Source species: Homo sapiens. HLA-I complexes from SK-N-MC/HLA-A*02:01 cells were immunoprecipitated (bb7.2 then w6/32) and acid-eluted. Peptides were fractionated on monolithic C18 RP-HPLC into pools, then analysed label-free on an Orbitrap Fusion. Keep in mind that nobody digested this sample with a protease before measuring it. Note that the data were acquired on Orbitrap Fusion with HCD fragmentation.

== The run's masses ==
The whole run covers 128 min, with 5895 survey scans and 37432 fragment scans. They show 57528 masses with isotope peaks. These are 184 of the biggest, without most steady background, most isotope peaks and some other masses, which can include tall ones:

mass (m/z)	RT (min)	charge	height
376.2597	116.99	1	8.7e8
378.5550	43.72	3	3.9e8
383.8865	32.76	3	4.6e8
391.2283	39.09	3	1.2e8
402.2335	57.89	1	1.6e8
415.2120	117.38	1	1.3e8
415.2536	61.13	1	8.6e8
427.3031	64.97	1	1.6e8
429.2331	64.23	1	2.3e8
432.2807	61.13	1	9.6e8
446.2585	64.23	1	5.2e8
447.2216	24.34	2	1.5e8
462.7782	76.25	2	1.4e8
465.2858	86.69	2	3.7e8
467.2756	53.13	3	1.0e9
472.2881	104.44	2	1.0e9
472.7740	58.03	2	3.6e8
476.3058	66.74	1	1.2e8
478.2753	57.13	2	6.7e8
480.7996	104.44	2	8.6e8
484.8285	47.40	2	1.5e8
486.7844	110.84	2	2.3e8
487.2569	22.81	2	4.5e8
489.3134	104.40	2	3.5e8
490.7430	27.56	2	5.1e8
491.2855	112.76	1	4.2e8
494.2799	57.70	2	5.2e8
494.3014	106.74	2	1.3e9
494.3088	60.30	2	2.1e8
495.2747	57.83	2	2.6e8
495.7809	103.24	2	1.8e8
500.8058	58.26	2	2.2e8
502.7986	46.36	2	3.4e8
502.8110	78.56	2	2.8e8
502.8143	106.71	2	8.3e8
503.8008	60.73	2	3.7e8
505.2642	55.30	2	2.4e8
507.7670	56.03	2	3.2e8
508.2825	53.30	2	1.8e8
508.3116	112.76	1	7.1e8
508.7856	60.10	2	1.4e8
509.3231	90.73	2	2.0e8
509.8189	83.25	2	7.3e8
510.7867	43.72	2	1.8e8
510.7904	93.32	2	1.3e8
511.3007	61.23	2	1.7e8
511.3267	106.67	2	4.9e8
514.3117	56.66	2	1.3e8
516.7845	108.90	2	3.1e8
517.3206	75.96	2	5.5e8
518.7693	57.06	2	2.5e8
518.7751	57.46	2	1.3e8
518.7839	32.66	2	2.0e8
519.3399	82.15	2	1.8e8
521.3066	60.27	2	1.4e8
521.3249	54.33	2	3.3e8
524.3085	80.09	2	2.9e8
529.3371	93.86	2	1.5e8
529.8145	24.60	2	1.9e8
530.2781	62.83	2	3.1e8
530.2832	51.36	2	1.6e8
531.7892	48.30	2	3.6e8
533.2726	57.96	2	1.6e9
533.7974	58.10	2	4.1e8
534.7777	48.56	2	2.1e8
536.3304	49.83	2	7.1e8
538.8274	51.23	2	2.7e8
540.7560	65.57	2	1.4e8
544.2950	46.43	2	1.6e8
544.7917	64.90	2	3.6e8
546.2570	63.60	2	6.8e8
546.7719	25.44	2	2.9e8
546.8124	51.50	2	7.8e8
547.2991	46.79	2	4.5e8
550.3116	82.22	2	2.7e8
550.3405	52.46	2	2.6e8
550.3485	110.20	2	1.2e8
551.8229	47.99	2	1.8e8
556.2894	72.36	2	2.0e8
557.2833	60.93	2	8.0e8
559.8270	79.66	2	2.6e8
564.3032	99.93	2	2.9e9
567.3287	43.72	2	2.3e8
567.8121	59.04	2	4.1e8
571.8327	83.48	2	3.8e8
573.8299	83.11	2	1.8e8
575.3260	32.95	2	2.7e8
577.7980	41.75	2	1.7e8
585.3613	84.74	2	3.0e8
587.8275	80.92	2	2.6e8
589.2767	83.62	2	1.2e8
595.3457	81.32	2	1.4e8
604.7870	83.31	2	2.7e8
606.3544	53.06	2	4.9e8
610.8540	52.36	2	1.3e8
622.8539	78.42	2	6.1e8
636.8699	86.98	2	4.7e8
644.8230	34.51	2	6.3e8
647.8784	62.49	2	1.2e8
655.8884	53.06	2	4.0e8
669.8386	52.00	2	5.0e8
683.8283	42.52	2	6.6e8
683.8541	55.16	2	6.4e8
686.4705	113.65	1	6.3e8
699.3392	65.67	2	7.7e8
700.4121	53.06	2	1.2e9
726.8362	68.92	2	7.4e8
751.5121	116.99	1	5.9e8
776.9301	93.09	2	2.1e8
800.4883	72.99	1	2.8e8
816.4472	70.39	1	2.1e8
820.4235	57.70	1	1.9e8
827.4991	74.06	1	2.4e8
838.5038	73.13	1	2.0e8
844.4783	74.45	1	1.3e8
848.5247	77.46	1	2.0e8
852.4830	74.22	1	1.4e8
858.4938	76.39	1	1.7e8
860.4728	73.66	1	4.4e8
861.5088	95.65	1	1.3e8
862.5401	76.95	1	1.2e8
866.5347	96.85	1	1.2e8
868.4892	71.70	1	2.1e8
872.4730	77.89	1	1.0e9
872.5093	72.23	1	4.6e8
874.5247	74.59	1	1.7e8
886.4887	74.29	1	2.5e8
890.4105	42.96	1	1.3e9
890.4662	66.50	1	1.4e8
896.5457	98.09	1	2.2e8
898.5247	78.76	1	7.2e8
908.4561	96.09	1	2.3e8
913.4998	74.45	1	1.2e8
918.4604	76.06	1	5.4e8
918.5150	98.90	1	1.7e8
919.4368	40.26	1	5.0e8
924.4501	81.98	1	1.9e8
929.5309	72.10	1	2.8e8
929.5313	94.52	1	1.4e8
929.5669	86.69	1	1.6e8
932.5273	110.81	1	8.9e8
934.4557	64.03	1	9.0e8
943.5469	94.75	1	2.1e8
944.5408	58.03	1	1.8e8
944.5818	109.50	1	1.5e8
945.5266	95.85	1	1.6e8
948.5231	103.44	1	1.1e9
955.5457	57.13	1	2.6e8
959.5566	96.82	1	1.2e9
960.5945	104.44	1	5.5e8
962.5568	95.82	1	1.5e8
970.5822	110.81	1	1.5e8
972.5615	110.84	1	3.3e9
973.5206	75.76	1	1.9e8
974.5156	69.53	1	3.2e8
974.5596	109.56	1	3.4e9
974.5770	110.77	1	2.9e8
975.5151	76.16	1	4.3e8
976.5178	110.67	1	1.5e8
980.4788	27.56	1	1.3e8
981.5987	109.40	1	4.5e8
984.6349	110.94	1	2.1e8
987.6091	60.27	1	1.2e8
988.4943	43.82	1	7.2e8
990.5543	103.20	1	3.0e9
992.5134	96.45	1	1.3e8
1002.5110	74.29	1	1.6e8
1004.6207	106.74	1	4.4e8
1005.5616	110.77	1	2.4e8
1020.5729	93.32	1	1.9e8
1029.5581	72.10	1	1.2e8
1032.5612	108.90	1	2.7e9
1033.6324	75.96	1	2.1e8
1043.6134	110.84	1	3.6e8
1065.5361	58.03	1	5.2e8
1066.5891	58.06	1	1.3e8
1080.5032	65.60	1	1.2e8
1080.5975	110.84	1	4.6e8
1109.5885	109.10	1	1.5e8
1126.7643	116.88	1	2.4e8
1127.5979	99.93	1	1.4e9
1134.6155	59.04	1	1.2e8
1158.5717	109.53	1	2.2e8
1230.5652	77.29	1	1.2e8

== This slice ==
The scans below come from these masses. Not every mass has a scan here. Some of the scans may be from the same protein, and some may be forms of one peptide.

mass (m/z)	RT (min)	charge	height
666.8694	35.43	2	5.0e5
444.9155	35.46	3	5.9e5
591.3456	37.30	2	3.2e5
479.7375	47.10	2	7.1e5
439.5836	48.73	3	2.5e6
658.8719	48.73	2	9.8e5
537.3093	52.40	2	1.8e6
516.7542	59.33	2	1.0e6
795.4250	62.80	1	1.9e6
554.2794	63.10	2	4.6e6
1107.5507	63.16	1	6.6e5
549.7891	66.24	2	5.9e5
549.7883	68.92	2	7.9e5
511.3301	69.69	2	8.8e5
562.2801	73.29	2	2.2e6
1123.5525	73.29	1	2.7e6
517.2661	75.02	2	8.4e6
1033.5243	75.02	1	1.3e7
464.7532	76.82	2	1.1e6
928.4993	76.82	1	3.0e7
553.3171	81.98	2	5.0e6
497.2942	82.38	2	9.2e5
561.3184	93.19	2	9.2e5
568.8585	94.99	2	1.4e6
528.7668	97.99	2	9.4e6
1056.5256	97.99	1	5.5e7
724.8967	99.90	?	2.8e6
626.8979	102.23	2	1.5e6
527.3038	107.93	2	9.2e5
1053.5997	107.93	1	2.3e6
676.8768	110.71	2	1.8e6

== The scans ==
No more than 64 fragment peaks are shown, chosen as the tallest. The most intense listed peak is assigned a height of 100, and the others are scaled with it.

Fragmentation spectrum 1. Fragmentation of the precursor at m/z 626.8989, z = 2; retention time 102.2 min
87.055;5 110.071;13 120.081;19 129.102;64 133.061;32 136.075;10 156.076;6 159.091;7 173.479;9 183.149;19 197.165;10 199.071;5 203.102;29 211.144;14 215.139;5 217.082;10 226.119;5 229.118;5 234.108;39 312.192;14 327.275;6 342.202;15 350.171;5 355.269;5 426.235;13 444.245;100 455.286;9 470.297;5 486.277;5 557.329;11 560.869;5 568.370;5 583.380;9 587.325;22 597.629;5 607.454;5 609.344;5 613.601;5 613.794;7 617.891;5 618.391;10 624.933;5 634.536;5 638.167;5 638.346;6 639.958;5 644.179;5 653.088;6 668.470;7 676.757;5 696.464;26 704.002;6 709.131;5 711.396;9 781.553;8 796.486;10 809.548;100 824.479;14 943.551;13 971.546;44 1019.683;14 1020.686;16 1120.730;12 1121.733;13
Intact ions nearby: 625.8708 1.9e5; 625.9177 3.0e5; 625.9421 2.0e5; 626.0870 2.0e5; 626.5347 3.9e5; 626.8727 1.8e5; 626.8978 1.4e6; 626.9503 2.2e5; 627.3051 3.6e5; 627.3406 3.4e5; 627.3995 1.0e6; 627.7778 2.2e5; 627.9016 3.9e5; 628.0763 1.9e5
Hits:
* KILDLLIPLTN (prob. 99%)
Fragment ions: 444.25 y4, 809.55 b7, 234.11 y2, 133.06 y1, 696.46 b6, 183.15 internal IP-CO, 1020.69 b9 isotope, 342.20 internal ILD, 211.14 internal IP, 312.19 internal PLT, 1019.68 b9, 426.24 y4-H2O, 1121.73 b10 isotope, 1120.73 b10, 557.33 y5, 217.08 y2-NH3, 583.38 b5, 455.29 internal ILDL, 781.55 a7, 668.47 a6, 327.28 a3, 470.30 b4, 229.12 internal LD, 617.89 precursor-H2O^2+, 87.06 imm(N), 355.27 b3, 215.14 internal LT, 560.87 b10^2+

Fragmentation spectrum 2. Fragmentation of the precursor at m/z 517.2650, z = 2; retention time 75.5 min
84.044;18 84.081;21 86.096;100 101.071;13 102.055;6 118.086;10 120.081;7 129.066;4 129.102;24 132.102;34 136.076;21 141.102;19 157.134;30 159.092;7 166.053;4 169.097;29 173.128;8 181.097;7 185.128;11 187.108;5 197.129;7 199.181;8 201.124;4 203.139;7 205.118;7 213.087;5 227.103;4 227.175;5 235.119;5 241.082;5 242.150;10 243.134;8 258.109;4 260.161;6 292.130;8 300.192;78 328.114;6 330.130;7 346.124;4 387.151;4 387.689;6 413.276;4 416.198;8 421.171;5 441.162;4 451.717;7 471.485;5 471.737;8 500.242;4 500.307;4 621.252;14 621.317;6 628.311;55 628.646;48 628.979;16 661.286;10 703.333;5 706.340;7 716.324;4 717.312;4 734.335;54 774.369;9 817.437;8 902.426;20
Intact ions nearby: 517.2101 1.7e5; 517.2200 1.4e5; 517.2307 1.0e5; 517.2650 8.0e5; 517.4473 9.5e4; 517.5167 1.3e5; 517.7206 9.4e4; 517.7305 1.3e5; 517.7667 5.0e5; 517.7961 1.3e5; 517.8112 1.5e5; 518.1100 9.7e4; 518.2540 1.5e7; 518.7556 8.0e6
Hits:
* YQEEAIPAL (prob. 99%)
Fragment ions: 86.10 imm(L/I), 300.19 y3, 734.34 b6, 132.10 y1, 136.08 imm(Y), 902.43 b8, 84.04 imm(E-H2O), 621.25 b5, 101.07 imm(Q), 185.13 y2-H2O, 292.13 b2, 706.34 a6, 203.14 y2, 330.13 internal EEA, 102.06 imm(E), 421.17 b3, 413.28 y4, 717.31 b6-NH3, 387.15 internal QEE, 716.32 b6-H2O

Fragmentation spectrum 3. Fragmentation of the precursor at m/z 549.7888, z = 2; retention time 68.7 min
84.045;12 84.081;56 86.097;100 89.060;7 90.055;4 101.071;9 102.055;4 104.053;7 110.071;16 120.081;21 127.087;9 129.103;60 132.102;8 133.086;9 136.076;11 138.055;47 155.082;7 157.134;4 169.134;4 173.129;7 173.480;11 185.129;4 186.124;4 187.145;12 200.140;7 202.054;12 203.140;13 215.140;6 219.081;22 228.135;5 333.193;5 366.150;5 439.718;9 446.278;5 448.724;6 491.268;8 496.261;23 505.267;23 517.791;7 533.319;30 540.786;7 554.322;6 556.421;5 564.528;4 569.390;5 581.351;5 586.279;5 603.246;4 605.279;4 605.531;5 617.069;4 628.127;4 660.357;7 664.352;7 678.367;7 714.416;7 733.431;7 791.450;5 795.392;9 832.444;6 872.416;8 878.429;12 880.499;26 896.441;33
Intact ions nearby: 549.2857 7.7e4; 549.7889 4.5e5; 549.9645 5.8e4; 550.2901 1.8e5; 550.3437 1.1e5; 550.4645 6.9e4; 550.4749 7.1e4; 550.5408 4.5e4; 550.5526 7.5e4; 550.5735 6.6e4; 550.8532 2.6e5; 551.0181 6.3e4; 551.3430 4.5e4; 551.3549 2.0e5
Hits:
* AM[Oxidation]FGKLMTIA (prob. 99%)
Fragment ions: 86.10 imm(L/I), 84.08 imm(K-NH3), 896.44 b8, 880.50 y8, 505.27 b9^2+, 496.26 b9-H2O^2+, 219.08 b2, 120.08 imm(F), 203.14 y2, 878.43 b8-H2O, 187.15 internal TI-CO, 439.72 b8-H2O^2+, 795.39 b7, 733.43 y7, 104.05 imm(M), 155.08 b2-CH4SO, 540.79 precursor-H2O^2+, 664.35 b6, 517.79 precursor-CH4SO^2+, 448.72 b8^2+, 832.44 b8-CH4SO, 215.14 internal TI, 333.19 internal FGK, 446.28 internal FGKL, 366.15 b3, 186.12 internal GK, 185.13 y2-H2O, 90.06 y1

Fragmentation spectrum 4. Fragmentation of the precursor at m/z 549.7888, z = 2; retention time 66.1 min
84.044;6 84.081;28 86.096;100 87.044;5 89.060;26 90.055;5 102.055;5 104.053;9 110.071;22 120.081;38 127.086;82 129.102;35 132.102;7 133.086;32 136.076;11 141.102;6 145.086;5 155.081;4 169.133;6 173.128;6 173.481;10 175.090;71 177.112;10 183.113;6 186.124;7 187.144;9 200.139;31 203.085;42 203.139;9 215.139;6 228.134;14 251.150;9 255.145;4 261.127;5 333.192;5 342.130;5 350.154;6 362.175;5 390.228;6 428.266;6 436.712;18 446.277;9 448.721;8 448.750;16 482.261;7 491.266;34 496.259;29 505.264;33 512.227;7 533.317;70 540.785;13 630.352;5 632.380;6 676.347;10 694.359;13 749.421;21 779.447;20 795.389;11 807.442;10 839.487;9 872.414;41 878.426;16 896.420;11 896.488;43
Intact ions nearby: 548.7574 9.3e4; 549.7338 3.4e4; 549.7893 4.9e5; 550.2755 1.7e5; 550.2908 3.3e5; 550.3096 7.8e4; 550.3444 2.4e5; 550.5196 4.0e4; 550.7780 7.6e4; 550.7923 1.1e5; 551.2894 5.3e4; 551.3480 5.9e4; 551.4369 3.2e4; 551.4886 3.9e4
Same precursor as scan 3, but 3 min earlier. A modification may sit on another residue here, which would move the fragments between the two sites. The peaks in common include that scan's b7, b8^2+, b9^2+, y1 and y2.
Hits:
* AMFGKLM[Oxidation]TIA (prob. 99%)
Fragment ions: 86.10 imm(L/I), 175.09 a2, 896.49 y8, 203.09 b2, 120.08 imm(F), 505.26 b9^2+, 496.26 b9-H2O^2+, 84.08 imm(K-NH3), 749.42 y7, 448.75 y8^2+, 878.43 b8-H2O, 540.79 precursor-H2O^2+, 795.39 b7, 104.05 imm(M), 203.14 y2, 446.28 internal FGKL, 187.14 internal TI-CO, 448.72 b8^2+, 186.12 internal GK, 215.14 internal TI, 350.15 b3, 333.19 internal FGK, 261.13 internal LM[Oxidation], 362.18 internal LM[Oxidation]T, 90.06 y1

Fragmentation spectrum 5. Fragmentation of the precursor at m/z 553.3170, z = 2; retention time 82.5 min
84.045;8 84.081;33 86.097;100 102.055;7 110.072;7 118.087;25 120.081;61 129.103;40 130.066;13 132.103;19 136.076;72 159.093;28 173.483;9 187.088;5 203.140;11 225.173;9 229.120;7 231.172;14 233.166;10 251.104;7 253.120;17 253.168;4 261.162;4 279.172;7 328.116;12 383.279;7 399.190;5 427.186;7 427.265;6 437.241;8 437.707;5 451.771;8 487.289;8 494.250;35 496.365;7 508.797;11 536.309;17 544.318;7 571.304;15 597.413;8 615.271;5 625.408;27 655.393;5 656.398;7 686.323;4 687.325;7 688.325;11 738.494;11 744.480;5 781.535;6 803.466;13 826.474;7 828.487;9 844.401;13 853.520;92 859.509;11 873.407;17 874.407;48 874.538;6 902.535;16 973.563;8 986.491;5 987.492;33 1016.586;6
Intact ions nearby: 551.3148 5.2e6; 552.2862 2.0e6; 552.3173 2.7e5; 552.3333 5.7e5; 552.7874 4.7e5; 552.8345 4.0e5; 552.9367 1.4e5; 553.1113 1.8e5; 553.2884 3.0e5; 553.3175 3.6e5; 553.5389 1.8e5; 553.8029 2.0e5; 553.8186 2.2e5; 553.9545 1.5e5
Hits:
* RLLLELDYA (prob. 99%)
Fragment ions: 86.10 imm(L/I), 853.52 b7, 136.08 imm(Y), 625.41 b5, 253.12 y2, 738.49 b6, 508.80 b8^2+, 84.05 imm(E-H2O), 597.41 a5, 102.06 imm(E), 496.37 b4, 383.28 b3, 544.32 precursor-H2O^2+, 427.27 b7^2+, 1016.59 b8, 253.17 b2-NH3

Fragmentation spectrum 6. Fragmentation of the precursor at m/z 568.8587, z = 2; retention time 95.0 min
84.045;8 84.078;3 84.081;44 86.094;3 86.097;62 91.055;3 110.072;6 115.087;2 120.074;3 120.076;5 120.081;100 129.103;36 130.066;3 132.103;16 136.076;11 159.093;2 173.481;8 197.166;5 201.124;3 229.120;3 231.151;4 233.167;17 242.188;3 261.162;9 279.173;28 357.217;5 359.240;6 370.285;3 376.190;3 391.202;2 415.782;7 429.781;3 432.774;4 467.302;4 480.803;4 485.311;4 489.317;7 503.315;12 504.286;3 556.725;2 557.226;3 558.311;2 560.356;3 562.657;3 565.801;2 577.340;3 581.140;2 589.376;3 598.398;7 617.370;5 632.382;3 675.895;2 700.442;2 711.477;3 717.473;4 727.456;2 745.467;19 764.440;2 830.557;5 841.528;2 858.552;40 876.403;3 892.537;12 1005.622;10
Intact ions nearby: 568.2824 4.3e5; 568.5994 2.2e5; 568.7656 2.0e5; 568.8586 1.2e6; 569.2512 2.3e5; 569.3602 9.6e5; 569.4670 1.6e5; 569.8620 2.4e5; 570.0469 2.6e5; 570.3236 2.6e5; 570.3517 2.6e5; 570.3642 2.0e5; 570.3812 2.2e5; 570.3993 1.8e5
Hits:
* KLKDIFLFI (prob. 99%)
Fragment ions: 120.08 imm(F), 86.10 imm(L/I), 84.08 imm(K-NH3), 858.55 b7, 279.17 y2, 745.47 b6, 132.10 y1, 503.32 b8^2+, 1005.62 b8, 261.16 y2-H2O, 598.40 b5, 830.56 a7, 357.22 internal LKD, 467.30 b4-H2O, 485.31 b4, 717.47 a6, 370.29 b3, 376.19 internal DIF, 229.12 internal DI, 504.29 internal KDIF, 429.78 b7^2+, 242.19 b2, 201.12 internal DI-CO, 727.46 b6-H2O, 841.53 b7-NH3

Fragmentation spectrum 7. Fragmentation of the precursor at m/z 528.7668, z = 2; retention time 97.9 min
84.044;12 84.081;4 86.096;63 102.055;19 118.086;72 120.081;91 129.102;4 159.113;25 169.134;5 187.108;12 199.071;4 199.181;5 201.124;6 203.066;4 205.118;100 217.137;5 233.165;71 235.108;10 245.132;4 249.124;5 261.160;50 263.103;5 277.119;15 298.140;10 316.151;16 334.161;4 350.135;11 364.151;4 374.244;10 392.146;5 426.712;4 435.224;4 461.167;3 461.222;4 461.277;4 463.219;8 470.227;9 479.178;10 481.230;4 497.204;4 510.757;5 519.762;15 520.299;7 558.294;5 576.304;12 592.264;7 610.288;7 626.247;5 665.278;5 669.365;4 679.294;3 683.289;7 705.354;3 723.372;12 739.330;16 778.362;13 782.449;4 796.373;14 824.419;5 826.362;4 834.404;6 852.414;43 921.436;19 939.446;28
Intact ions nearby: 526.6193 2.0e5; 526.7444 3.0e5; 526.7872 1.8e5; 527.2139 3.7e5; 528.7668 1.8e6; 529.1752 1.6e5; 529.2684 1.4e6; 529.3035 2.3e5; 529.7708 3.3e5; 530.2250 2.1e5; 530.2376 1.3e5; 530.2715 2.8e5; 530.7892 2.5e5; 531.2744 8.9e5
Hits:
* FIISDFESV (prob. 99%)
Fragment ions: 205.12 y2, 120.08 imm(F), 118.09 y1, 233.17 a2, 86.10 imm(L/I), 261.16 b2, 852.41 b7, 939.45 b8, 102.06 imm(E), 921.44 b8-H2O, 316.15 y3-H2O, 277.12 internal FE, 519.76 precursor-H2O^2+, 796.37 y7, 778.36 y7-H2O, 187.11 y2-H2O, 576.30 b5, 84.04 imm(E-H2O), 723.37 b6, 350.14 internal SDF, 479.18 internal SDFE, 374.24 b3, 235.11 internal DF-CO, 463.22 y4-H2O, 683.29 y6, 201.12 internal IS, 834.40 b7-H2O, 558.29 b5-H2O, 392.15 internal DFE, 263.10 internal DF, 824.42 a7, 249.12 internal FE-CO, 665.28 y6-H2O, 334.16 y3, 461.28 b4, 481.23 y4, 364.15 internal FES, 203.07 internal SD, 705.35 b6-H2O

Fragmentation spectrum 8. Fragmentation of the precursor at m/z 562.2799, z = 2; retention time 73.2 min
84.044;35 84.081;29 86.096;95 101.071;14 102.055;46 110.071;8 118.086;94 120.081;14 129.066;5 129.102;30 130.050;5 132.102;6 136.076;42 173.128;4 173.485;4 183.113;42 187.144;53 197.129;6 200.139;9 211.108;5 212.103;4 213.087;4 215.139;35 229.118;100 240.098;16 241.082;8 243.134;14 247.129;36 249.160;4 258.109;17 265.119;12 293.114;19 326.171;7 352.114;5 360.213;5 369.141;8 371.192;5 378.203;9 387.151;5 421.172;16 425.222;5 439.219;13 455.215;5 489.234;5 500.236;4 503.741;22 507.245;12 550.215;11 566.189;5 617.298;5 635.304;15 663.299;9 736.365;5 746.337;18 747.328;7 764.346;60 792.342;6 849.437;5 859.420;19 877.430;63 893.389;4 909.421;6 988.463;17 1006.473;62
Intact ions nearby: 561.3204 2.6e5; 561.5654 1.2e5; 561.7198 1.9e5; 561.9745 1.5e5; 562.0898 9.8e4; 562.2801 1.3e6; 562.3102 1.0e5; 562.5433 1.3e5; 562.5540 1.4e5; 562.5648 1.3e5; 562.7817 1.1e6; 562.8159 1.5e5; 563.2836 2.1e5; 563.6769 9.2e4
Hits:
* TLYEQEIEV (prob. 99%)
Fragment ions: 229.12 y2-H2O, 86.10 imm(L/I), 118.09 y1, 877.43 b7, 1006.47 b8, 764.35 b6, 187.14 a2, 102.06 imm(E), 136.08 imm(Y), 247.13 y2, 84.04 imm(E-H2O), 215.14 b2, 293.11 internal YE, 859.42 b7-H2O, 746.34 b6-H2O, 258.11 internal EQ, 988.46 b8-H2O, 240.10 internal EQ-H2O, 421.17 internal YEQ, 635.30 b5, 101.07 imm(Q), 243.13 internal EI, 507.25 b4, 265.12 internal YE-CO, 550.22 internal YEQE, 378.20 b3, 369.14 internal EQE-H2O, 197.13 b2-H2O, 909.42 y7, 360.21 y3, 849.44 a7, 371.19 internal QEI, 387.15 internal EQE, 617.30 b5-H2O, 489.23 b4-H2O, 500.24 internal EQEI

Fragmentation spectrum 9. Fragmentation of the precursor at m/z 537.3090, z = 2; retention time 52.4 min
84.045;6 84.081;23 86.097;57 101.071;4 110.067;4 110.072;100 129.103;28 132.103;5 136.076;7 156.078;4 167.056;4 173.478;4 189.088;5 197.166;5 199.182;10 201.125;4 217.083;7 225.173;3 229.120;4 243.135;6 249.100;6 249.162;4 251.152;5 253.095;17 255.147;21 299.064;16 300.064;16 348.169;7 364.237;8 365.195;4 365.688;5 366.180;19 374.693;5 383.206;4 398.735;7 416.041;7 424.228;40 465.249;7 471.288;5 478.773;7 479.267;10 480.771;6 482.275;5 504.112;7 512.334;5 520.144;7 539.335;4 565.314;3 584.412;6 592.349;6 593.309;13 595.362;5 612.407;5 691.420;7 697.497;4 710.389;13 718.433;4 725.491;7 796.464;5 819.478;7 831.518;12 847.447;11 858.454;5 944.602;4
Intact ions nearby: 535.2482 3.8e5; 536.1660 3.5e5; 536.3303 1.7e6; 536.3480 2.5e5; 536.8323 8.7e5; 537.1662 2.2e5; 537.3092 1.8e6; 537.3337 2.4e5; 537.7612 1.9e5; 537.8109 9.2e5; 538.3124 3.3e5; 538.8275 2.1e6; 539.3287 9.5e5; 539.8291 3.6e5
Hits:
* LLHDLVQHV (prob. 99%)
Fragment ions: 110.07 imm(H), 86.10 imm(L/I), 424.23 y7^2+, 255.15 y2, 366.18 y3-NH3, 253.10 internal HD, 710.39 y6, 847.45 y7, 479.27 b4, 199.18 a2, 364.24 b3, 819.48 b7, 478.77 b8^2+, 465.25 y4-NH3, 691.42 b6, 480.77 y8^2+, 84.05 imm(Q-NH3), 592.35 b5, 251.15 internal LH, 595.36 y5, 482.28 y4, 101.07 imm(Q), 201.13 internal DL-CO, 229.12 internal DL, 365.20 y3-H2O, 383.21 y3

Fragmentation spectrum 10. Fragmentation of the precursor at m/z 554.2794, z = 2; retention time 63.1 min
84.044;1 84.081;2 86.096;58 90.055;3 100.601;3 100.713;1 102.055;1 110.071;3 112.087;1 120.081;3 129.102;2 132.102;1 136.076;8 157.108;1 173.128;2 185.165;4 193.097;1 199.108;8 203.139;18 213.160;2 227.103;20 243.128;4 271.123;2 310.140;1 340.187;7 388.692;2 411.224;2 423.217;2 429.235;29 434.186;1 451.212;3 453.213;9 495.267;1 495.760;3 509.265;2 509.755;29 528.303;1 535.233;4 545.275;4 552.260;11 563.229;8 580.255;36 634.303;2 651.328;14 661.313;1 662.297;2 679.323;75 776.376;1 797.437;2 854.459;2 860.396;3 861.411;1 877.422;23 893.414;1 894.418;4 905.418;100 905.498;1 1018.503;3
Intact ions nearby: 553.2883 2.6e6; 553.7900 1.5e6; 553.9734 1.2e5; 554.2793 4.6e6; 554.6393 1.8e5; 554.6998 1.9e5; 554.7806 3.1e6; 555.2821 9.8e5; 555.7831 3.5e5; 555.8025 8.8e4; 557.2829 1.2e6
Hits:
* RMYEVPELA (prob. 99%)
Fragment ions: 905.42 b7, 679.32 b5, 86.10 imm(L/I), 580.26 b4, 429.24 y4, 509.76 b8^2+, 877.42 a7, 227.10 internal PE, 203.14 y2, 651.33 a5, 552.26 a4, 453.21 b7^2+, 199.11 internal PE-CO, 563.23 b4-NH3, 136.08 imm(Y), 340.19 internal PEL, 545.28 precursor-H2O^2+, 1018.50 b8, 90.06 y1, 451.21 b3, 411.22 y4-H2O, 388.69 b6^2+, 271.12 b2-NH3, 662.30 b5-NH3, 423.22 a3, 776.38 b6, 528.30 y5, 102.06 imm(E), 434.19 b3-NH3, 84.04 imm(E-H2O), 661.31 b5-H2O, 112.09 imm(R-NH3)

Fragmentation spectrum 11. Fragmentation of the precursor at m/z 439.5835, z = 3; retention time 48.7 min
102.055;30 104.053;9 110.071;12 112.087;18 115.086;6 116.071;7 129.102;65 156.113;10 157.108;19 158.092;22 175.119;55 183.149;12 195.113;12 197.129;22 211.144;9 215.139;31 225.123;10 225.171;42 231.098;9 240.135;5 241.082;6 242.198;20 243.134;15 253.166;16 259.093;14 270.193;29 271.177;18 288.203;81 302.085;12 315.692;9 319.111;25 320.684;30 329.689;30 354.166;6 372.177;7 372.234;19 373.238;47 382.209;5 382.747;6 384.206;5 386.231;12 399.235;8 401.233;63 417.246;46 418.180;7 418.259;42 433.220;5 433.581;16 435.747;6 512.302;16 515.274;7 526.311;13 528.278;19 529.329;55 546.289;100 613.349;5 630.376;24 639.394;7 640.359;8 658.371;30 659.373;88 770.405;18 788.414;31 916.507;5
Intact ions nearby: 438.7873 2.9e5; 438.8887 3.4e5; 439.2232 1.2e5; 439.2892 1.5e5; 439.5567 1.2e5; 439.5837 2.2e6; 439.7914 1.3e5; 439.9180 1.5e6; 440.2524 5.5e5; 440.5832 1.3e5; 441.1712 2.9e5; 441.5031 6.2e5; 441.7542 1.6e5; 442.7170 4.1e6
Hits:
* RLMKELEEIR (prob. 99%)
Fragment ions: 546.29 y4, 659.37 y5, 288.20 y2, 401.23 b3, 175.12 y1, 529.33 b4, 373.24 a3, 417.25 y3, 788.41 y6, 215.14 internal EL-CO, 329.69 b5^2+, 320.68 b5-H2O^2+, 658.37 b5, 102.06 imm(E), 270.19 b2, 630.38 a5, 158.09 y1-NH3, 242.20 a2, 528.28 y4-H2O, 157.11 y1-H2O, 271.18 y2-NH3, 770.41 y6-H2O, 112.09 imm(R-NH3), 433.58 precursor-H2O^3+, 512.30 b4-NH3, 253.17 b2-NH3, 243.13 internal EL, 259.09 internal EE, 386.23 b6^2+, 225.12 internal EL-H2O, 231.10 internal EE-CO, 104.05 imm(M), 399.24 y3-H2O, 640.36 b5-H2O, 372.18 internal ELE, 515.27 b8^2+, 241.08 internal EE-H2O, 354.17 internal ELE-H2O, 384.21 b3-NH3, 916.51 y7

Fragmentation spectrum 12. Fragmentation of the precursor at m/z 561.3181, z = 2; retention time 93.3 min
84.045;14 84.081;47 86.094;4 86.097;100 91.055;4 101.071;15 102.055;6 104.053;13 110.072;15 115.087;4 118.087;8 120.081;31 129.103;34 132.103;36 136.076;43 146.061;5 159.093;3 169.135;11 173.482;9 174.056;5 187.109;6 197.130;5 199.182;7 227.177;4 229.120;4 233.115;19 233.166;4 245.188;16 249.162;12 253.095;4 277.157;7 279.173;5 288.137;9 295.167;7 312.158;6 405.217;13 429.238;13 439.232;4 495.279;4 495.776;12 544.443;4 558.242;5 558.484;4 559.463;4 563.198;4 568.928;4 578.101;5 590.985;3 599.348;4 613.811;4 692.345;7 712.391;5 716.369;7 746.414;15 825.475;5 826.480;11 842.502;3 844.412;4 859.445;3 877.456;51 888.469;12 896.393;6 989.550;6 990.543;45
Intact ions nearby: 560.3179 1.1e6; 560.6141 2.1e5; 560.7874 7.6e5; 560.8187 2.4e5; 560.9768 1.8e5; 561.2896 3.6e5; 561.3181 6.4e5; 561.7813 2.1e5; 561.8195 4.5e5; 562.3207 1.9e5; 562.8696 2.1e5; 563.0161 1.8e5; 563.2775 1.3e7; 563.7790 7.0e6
Hits:
* KLVEEFMLL (prob. 95%)
Fragment ions: 86.10 imm(L/I), 877.46 b7, 84.08 imm(K-NH3), 990.54 b8, 132.10 y1, 120.08 imm(F), 245.19 y2, 746.41 b6, 84.05 imm(E-H2O), 104.05 imm(M), 495.78 b8^2+, 102.06 imm(E), 599.35 b5, 229.12 internal VE, 227.18 y2-H2O, 439.23 b7^2+, 859.45 b7-H2O

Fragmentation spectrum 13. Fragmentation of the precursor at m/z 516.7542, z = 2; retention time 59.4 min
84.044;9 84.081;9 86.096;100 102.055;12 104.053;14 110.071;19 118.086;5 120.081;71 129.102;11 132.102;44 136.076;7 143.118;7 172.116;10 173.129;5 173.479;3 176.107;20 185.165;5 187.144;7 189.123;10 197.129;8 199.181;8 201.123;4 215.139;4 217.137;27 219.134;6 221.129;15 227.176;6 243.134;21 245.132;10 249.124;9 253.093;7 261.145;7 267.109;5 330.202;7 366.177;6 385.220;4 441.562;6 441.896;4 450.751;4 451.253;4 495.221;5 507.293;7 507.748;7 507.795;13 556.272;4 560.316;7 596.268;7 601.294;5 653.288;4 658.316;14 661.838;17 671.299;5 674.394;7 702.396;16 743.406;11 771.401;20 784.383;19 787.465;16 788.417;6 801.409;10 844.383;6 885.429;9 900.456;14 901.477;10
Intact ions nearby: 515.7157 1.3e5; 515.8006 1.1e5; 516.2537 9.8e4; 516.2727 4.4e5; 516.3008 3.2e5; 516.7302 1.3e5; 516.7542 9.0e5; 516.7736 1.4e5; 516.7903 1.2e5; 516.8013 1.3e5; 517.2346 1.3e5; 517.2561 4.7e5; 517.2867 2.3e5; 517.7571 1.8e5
Hits:
* FTLDHETGL (prob. 99%)
Fragment ions: 86.10 imm(L/I), 120.08 imm(F), 132.10 y1, 110.07 imm(H), 784.38 y7, 221.13 a2, 102.06 imm(E), 189.12 y2, 885.43 y8, 249.12 b2, 84.04 imm(E-H2O), 197.13 internal TL-H2O, 187.14 internal TL-CO, 507.75 precursor-H2O^2+, 253.09 internal DH, 844.38 b7, 366.18 internal LDH, 671.30 y6, 495.22 internal LDHE, 267.11 internal HE, 215.14 internal TL, 556.27 y5, 653.29 y6-H2O

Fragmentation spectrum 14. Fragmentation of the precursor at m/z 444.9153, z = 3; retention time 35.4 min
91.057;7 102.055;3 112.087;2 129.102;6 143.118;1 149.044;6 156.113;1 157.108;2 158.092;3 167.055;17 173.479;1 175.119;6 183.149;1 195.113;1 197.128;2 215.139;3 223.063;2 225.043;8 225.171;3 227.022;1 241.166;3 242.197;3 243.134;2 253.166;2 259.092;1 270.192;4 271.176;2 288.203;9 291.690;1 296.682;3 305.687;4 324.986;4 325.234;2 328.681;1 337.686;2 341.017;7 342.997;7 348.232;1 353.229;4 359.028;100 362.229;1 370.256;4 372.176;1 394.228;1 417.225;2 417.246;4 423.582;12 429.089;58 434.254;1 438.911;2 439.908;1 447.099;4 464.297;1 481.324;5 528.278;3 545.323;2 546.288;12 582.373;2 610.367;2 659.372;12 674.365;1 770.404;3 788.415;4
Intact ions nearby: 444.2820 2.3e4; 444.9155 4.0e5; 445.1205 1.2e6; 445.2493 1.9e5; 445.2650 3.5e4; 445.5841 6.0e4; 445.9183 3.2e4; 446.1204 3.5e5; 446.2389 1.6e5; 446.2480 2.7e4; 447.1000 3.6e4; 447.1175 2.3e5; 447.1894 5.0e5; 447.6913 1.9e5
Relative to scan 11, the neutral mass is about 16.00 Da heavier. The peaks in common include scan 11's b2, y1, y2, y3, y4, y5 and y6. Moved by the same mass, divided by the ion's charge: scan 11's b3 to 417.23, b4 to 545.32, b5 to 674.37, b5^2+ to 337.69, b6^2+ to 394.23.
Hits:
* RLM[Oxidation]KELEEIR (prob. 99%)
Fragment ions: 546.29 y4, 659.37 y5, 423.58 precursor-CH4SO^3+, 288.20 y2, 175.12 y1, 481.32 b4-CH4SO, 353.23 b3-CH4SO, 788.42 y6, 417.25 y3, 270.19 b2, 242.20 a2, 528.28 y4-H2O, 102.06 imm(E), 158.09 y1-NH3, 770.40 y6-H2O, 545.32 b4, 417.23 b3, 610.37 b5-CH4SO, 271.18 y2-NH3, 112.09 imm(R-NH3), 157.11 y1-H2O, 337.69 b5^2+, 438.91 precursor-H2O^3+, 253.17 b2-NH3, 674.37 b5, 328.68 b5-H2O^2+, 372.18 internal ELE, 394.23 b6^2+

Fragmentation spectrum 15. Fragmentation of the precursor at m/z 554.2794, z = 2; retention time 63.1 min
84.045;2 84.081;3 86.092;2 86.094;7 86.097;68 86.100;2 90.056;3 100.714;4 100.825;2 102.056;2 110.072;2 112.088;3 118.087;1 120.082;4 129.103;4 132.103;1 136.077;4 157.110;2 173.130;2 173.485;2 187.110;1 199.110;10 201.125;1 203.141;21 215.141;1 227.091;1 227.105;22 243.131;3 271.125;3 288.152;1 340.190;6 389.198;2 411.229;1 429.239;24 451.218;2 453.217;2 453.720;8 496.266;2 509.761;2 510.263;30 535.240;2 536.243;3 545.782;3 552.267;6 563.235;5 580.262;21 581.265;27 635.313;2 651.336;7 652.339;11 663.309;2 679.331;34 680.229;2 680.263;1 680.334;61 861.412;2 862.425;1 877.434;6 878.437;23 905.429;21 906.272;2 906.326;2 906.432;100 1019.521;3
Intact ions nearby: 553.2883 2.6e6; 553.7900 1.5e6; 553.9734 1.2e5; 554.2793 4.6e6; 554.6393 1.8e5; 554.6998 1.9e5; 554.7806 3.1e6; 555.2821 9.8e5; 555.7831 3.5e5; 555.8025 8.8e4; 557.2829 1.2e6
The same precursor as scan 10 and at about the same time. Recurring here: that scan's b4, b5, b7, b7^2+, b8^2+, y1, y2 and y4.
Hits:
* RMYEVPELA (prob. 99%)
Fragment ions: 86.10 imm(L/I), 679.33 b5, 429.24 y4, 580.26 b4, 905.43 b7, 203.14 y2, 651.34 a5, 877.43 a7, 340.19 internal PEL, 552.27 a4, 563.24 b4-NH3, 136.08 imm(Y), 90.06 y1, 112.09 imm(R-NH3), 271.13 b2-NH3, 84.05 imm(E-H2O), 509.76 b8^2+, 451.22 b3, 102.06 imm(E), 453.22 b7^2+, 288.15 b2, 411.23 y4-H2O

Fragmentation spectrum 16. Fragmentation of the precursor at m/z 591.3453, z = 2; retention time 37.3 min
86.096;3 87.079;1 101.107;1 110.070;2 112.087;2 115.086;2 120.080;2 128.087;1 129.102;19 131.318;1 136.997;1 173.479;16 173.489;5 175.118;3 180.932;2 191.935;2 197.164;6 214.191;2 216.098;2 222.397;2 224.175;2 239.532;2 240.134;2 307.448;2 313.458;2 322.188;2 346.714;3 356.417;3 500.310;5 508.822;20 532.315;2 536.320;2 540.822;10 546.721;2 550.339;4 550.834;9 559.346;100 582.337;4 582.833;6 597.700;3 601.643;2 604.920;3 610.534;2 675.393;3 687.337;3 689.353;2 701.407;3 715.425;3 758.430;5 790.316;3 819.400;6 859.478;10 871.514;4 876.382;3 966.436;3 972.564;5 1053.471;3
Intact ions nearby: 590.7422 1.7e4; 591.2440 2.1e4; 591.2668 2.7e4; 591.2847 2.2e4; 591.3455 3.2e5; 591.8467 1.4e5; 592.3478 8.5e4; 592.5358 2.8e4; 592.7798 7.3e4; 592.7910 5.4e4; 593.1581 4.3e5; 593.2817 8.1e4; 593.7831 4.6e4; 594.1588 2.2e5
Hits: unidentified

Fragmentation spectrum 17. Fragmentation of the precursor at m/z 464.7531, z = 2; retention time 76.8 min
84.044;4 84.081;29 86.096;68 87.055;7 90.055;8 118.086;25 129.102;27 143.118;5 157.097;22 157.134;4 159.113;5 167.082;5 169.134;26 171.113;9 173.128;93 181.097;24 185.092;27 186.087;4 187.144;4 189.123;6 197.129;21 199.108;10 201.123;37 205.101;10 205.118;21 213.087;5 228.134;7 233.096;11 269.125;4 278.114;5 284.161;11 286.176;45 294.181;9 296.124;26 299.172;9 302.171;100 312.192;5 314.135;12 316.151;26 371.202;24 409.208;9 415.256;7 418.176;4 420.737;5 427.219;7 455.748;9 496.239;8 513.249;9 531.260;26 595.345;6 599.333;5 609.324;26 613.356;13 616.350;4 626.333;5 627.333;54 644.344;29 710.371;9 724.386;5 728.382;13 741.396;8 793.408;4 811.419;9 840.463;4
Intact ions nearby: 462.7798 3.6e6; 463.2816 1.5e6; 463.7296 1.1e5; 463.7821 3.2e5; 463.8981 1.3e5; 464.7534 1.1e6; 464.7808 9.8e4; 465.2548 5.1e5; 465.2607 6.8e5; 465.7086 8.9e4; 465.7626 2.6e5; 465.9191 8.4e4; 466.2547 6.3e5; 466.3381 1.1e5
Hits:
* SLDPTLPSV (prob. 99%)
Fragment ions: 302.17 y3, 173.13 a2, 86.10 imm(L/I), 627.33 b6, 201.12 b2, 185.09 internal PS, 609.32 b6-H2O, 316.15 b3, 296.12 internal DPT-H2O, 118.09 y1, 181.10 internal PT-H2O, 157.10 internal PS-CO, 205.12 y2, 728.38 y7, 613.36 y6, 314.14 internal DPT, 284.16 y3-H2O, 199.11 internal PT, 171.11 internal PT-CO, 294.18 internal PTL-H2O, 710.37 y7-H2O, 811.42 b8, 455.75 precursor-H2O^2+, 496.24 b5-H2O, 427.22 internal LDPT, 415.26 y4, 595.35 y6-H2O, 724.39 b7, 213.09 internal DP, 312.19 internal PTL, 167.08 internal PS-H2O, 793.41 b8-H2O

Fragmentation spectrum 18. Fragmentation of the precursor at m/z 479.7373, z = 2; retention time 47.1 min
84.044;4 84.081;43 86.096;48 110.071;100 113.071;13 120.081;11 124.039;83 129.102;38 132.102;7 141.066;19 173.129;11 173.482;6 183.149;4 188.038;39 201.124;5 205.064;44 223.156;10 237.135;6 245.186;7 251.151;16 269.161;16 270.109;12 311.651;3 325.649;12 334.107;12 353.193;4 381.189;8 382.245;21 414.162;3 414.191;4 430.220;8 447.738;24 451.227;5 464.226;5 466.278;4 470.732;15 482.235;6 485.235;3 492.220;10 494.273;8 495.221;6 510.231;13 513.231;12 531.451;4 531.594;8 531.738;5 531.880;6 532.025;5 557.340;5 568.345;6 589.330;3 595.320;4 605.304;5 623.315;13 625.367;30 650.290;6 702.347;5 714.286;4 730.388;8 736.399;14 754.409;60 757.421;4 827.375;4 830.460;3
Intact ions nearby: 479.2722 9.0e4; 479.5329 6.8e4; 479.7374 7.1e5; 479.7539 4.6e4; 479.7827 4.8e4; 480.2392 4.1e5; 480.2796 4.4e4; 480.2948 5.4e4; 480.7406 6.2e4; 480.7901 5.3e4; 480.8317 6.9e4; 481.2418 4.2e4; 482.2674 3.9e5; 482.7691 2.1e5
Hits:
* GM[Oxidation]EGSVHLI (prob. 99%)
Fragment ions: 110.07 imm(H), 754.41 y7, 86.10 imm(L/I), 205.06 b2, 625.37 y6, 447.74 precursor-CH4SO^2+, 382.25 y3, 141.07 b2-CH4SO, 251.15 internal HL, 470.73 precursor-H2O^2+, 736.40 y7-H2O, 270.11 b3-CH4SO, 334.11 b3, 513.23 b6-CH4SO, 223.16 internal HL-CO, 381.19 internal GSVH, 245.19 y2, 132.10 y1, 237.14 internal VH, 650.29 b7-CH4SO, 568.35 y5, 451.23 y8^2+, 827.38 b8, 84.04 imm(E-H2O), 414.19 b8^2+, 714.29 b7, 414.16 b5-CH4SO

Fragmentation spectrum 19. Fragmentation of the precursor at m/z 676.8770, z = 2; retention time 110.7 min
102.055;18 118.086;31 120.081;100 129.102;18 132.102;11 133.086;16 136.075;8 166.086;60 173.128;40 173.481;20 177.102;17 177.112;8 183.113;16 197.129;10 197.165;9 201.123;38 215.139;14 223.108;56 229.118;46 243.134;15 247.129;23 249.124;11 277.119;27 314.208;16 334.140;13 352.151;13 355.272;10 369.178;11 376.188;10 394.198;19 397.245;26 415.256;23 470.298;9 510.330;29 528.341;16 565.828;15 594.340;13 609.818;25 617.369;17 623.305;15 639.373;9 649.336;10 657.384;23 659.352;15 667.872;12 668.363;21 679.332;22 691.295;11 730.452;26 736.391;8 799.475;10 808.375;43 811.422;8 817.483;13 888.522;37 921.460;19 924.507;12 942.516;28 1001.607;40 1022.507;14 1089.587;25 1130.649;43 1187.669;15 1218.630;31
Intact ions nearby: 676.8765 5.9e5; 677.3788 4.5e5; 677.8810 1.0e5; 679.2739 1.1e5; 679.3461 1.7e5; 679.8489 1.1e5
Hits:
* KIIDFLSALEGF (prob. 99%)
Fragment ions: 120.08 imm(F), 166.09 y1, 223.11 y2, 1130.65 b10, 1001.61 b9, 888.52 b8, 730.45 b6, 668.36 precursor-NH3^2+, 102.06 imm(E), 617.37 b5, 1187.67 b11, 565.83 b10^2+, 623.31 y6, 334.14 y3-H2O, 352.15 y3, 594.34 b11^2+, 817.48 b7, 667.87 precursor-H2O^2+, 355.27 b3, 376.19 internal IDF, 799.48 b7-H2O, 470.30 b4, 736.39 y7

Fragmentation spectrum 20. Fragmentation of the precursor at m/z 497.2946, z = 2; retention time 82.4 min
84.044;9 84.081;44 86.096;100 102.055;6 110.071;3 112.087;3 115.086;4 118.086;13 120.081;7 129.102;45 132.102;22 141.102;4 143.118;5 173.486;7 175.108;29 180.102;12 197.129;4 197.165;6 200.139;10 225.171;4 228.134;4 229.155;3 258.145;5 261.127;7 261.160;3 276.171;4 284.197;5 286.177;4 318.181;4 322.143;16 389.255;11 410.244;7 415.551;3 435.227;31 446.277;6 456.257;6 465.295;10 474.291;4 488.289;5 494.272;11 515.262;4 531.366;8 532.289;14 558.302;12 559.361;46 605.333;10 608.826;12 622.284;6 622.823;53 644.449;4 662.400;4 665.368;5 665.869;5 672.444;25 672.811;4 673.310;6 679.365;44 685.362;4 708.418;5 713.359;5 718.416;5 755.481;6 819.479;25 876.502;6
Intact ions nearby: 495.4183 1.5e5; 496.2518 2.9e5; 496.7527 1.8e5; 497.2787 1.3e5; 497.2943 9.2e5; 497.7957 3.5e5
Hits:
* KFLGILM[Oxidation]GV (prob. 99%)
Fragment ions: 86.10 imm(L/I), 559.36 b5, 84.08 imm(K-NH3), 435.23 y4, 175.11 y2, 819.48 b7, 672.44 b6, 322.14 y3, 118.09 y1, 389.26 b3, 465.30 precursor-CH4SO^2+, 605.33 y6, 531.37 a5, 120.08 imm(F), 261.13 internal LM[Oxidation], 410.24 b7^2+, 446.28 b4, 876.50 b8, 755.48 b7-CH4SO, 258.15 y3-CH4SO, 718.42 y7, 284.20 internal LGI, 488.29 precursor-H2O^2+, 318.18 internal FLG, 276.17 b2, 644.45 a6, 261.16 internal FL

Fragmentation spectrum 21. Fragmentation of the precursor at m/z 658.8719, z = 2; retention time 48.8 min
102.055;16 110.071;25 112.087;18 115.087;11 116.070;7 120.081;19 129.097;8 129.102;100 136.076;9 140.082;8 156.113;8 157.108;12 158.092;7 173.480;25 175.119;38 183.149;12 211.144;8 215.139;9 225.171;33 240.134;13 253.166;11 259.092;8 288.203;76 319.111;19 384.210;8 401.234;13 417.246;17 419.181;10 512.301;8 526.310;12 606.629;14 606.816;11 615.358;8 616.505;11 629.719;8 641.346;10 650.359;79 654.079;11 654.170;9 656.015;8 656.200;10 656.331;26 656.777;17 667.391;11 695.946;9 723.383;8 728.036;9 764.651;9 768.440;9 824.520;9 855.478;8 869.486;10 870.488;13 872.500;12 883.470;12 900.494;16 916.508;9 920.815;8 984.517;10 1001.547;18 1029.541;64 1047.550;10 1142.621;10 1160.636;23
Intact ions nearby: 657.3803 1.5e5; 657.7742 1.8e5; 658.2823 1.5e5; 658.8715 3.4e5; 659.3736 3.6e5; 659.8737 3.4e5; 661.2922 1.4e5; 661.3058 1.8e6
Same neutral mass as scan 11, in a different charge state and at about the same time. Recurring here: that scan's b3, y1, y2, y3 and y7.
Hits:
* RLMKELEEIR (prob. 99%)
Fragment ions: 650.36 precursor-NH3^2+, 288.20 y2, 1029.54 b8, 175.12 y1, 1160.64 y9, 1001.55 a8, 112.09 imm(R-NH3), 417.25 y3, 900.49 b7, 102.06 imm(E), 401.23 b3, 872.50 a7, 157.11 y1-H2O, 883.47 b7-NH3, 253.17 b2-NH3, 1047.55 y8, 641.35 b5-NH3, 1142.62 b9, 916.51 y7, 384.21 b3-NH3, 512.30 b4-NH3, 158.09 y1-NH3

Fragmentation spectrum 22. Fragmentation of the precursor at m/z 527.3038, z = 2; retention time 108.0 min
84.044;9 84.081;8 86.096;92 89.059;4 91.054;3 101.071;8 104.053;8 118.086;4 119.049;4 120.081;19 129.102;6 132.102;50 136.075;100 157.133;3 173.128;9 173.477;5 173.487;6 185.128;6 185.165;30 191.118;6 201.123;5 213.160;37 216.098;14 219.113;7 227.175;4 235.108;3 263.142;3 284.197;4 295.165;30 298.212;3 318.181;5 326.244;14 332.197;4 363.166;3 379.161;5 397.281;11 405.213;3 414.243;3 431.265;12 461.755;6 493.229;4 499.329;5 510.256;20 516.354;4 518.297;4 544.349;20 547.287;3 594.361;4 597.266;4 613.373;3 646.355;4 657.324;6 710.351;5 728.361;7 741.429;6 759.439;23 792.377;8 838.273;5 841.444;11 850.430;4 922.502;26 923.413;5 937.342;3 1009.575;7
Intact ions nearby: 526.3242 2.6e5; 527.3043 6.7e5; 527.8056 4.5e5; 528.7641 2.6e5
Hits:
* VLIAFSQYL (prob. 99%)
Fragment ions: 136.08 imm(Y), 86.10 imm(L/I), 132.10 y1, 213.16 b2, 295.17 y2, 185.17 a2, 922.50 b8, 759.44 b7, 510.26 y4, 544.35 b5, 120.08 imm(F), 326.24 b3, 216.10 internal SQ, 397.28 b4, 841.44 y7, 84.04 imm(Q-NH3), 101.07 imm(Q), 728.36 y6, 219.11 internal AF, 657.32 y5, 741.43 b7-H2O, 185.13 internal IA, 191.12 internal AF-CO, 379.16 internal SQY, 710.35 y6-H2O, 516.35 a5, 227.18 internal LI, 332.20 internal IAF, 518.30 precursor-H2O^2+, 493.23 y4-NH3, 298.21 internal LIA, 405.21 y3-H2O, 235.11 internal FS, 613.37 b6-H2O, 363.17 internal FSQ, 157.13 internal IA-CO

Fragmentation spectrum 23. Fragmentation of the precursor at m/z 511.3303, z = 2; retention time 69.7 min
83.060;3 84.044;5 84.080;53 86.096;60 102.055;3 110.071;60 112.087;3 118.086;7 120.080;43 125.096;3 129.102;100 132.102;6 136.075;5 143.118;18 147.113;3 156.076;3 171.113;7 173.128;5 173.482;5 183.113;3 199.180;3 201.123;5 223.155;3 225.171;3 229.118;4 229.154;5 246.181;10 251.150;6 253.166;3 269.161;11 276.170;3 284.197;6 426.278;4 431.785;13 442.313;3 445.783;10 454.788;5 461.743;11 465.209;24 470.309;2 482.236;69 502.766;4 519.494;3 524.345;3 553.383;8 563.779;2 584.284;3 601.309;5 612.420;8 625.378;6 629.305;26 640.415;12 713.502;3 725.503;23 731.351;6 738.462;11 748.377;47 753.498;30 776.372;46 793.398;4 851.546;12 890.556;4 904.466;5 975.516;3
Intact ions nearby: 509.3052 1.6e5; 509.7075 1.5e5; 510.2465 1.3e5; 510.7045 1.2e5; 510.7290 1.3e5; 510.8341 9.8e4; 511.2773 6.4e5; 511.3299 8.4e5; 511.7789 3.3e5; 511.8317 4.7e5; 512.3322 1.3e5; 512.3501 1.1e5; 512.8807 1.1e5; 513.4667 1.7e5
Hits:
* GLLIRSIHL (prob. 98%)
Fragment ions: 110.07 imm(H), 86.10 imm(L/I), 753.50 b7, 725.50 a7, 143.12 a2, 640.42 b6, 851.55 y7, 269.16 y2, 738.46 y6, 445.78 b8^2+, 553.38 b5, 612.42 a6, 171.11 b2, 251.15 y2-H2O, 132.10 y1, 284.20 b3, 625.38 y5, 890.56 b8, 426.28 y7^2+, 112.09 imm(R-NH3), 470.31 internal LIRS

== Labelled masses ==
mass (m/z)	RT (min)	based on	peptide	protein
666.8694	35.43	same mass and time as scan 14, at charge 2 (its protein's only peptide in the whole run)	RLM[Oxidation]KELEEIR	UBE2L3 (or a close relative) (rests on one peptide)
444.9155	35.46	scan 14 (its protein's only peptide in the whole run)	RLM[Oxidation]KELEEIR	UBE2L3 (or a close relative) (rests on one peptide)
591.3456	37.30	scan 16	unknown	-
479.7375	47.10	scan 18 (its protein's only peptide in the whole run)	GM[Oxidation]EGSVHLI	NR2C1 (rests on one peptide)
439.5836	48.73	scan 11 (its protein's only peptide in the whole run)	RLMKELEEIR	UBE2L3 (or a close relative) (rests on one peptide)
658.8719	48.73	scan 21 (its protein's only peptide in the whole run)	RLMKELEEIR	UBE2L3 (or a close relative) (rests on one peptide)
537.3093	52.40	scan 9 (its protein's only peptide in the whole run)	LLHDLVQHV	HACE1 (rests on one peptide)
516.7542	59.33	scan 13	FTLDHETGL	DIS3L2
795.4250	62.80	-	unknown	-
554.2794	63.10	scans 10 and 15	RMYEVPELA	ASB3
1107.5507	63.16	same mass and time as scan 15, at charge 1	RMYEVPELA	ASB3
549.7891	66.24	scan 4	AMFGKLM[Oxidation]TIA	PDS5A
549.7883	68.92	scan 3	AM[Oxidation]FGKLMTIA	PDS5A
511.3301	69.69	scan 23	GLLIRSIHL	RALGAPB
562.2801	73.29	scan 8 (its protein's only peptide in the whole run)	TLYEQEIEV	COLGALT2 (rests on one peptide)
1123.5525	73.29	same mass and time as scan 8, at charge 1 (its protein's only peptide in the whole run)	TLYEQEIEV	COLGALT2 (rests on one peptide)
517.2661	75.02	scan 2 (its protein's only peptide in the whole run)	YQEEAIPAL	PIGP (rests on one peptide)
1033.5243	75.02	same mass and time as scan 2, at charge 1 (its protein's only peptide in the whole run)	YQEEAIPAL	PIGP (rests on one peptide)
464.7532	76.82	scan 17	SLDPTLPSV	HERC1
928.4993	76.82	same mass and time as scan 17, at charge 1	SLDPTLPSV	HERC1
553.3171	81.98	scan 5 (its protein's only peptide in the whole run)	RLLLELDYA	VASN (rests on one peptide)
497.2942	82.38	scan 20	KFLGILM[Oxidation]GV	HERC1
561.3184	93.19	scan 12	KLVEEFMLL	DIS3L2
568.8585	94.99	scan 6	KLKDIFLFI	PDS5A
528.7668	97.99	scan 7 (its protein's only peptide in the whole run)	FIISDFESV	ERAP1 (rests on one peptide)
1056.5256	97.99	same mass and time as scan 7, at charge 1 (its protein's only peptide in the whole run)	FIISDFESV	ERAP1 (rests on one peptide)
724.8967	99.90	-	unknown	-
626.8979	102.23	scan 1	KILDLLIPLTN	ASB3
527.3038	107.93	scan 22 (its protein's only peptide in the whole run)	VLIAFSQYL	ALB of Bos taurus, a contaminant (rests on one peptide)
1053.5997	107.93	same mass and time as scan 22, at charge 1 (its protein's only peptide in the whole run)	VLIAFSQYL	ALB of Bos taurus, a contaminant (rests on one peptide)
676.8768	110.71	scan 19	KIIDFLSALEGF	MSH6

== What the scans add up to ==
- Scans 1, 10 and 15: 2 peptides of Ankyrin repeat and SOCS box protein 3 (ASB3, Q9Y575). These scans cover residues 261-271 and 505-513 of its 518 residues.
- Scans 3, 4 and 6: 2 peptides of Sister chromatid cohesion protein PDS5 homolog A (PDS5A, Q29RF7). These scans cover residues 112-120 and 534-543 of its 1337 residues.
- Scans 12 and 13: 2 peptides of DIS3-like exonuclease 2 (DIS3L2, Q8IYB7). These scans cover residues 558-566 and 580-588 of its 885 residues.
- Scans 17 and 20: 2 peptides of Probable E3 ubiquitin-protein ligase HERC1 (HERC1, Q15751). These scans cover residues 2467-2475 and 4580-4588 of its 4861 residues.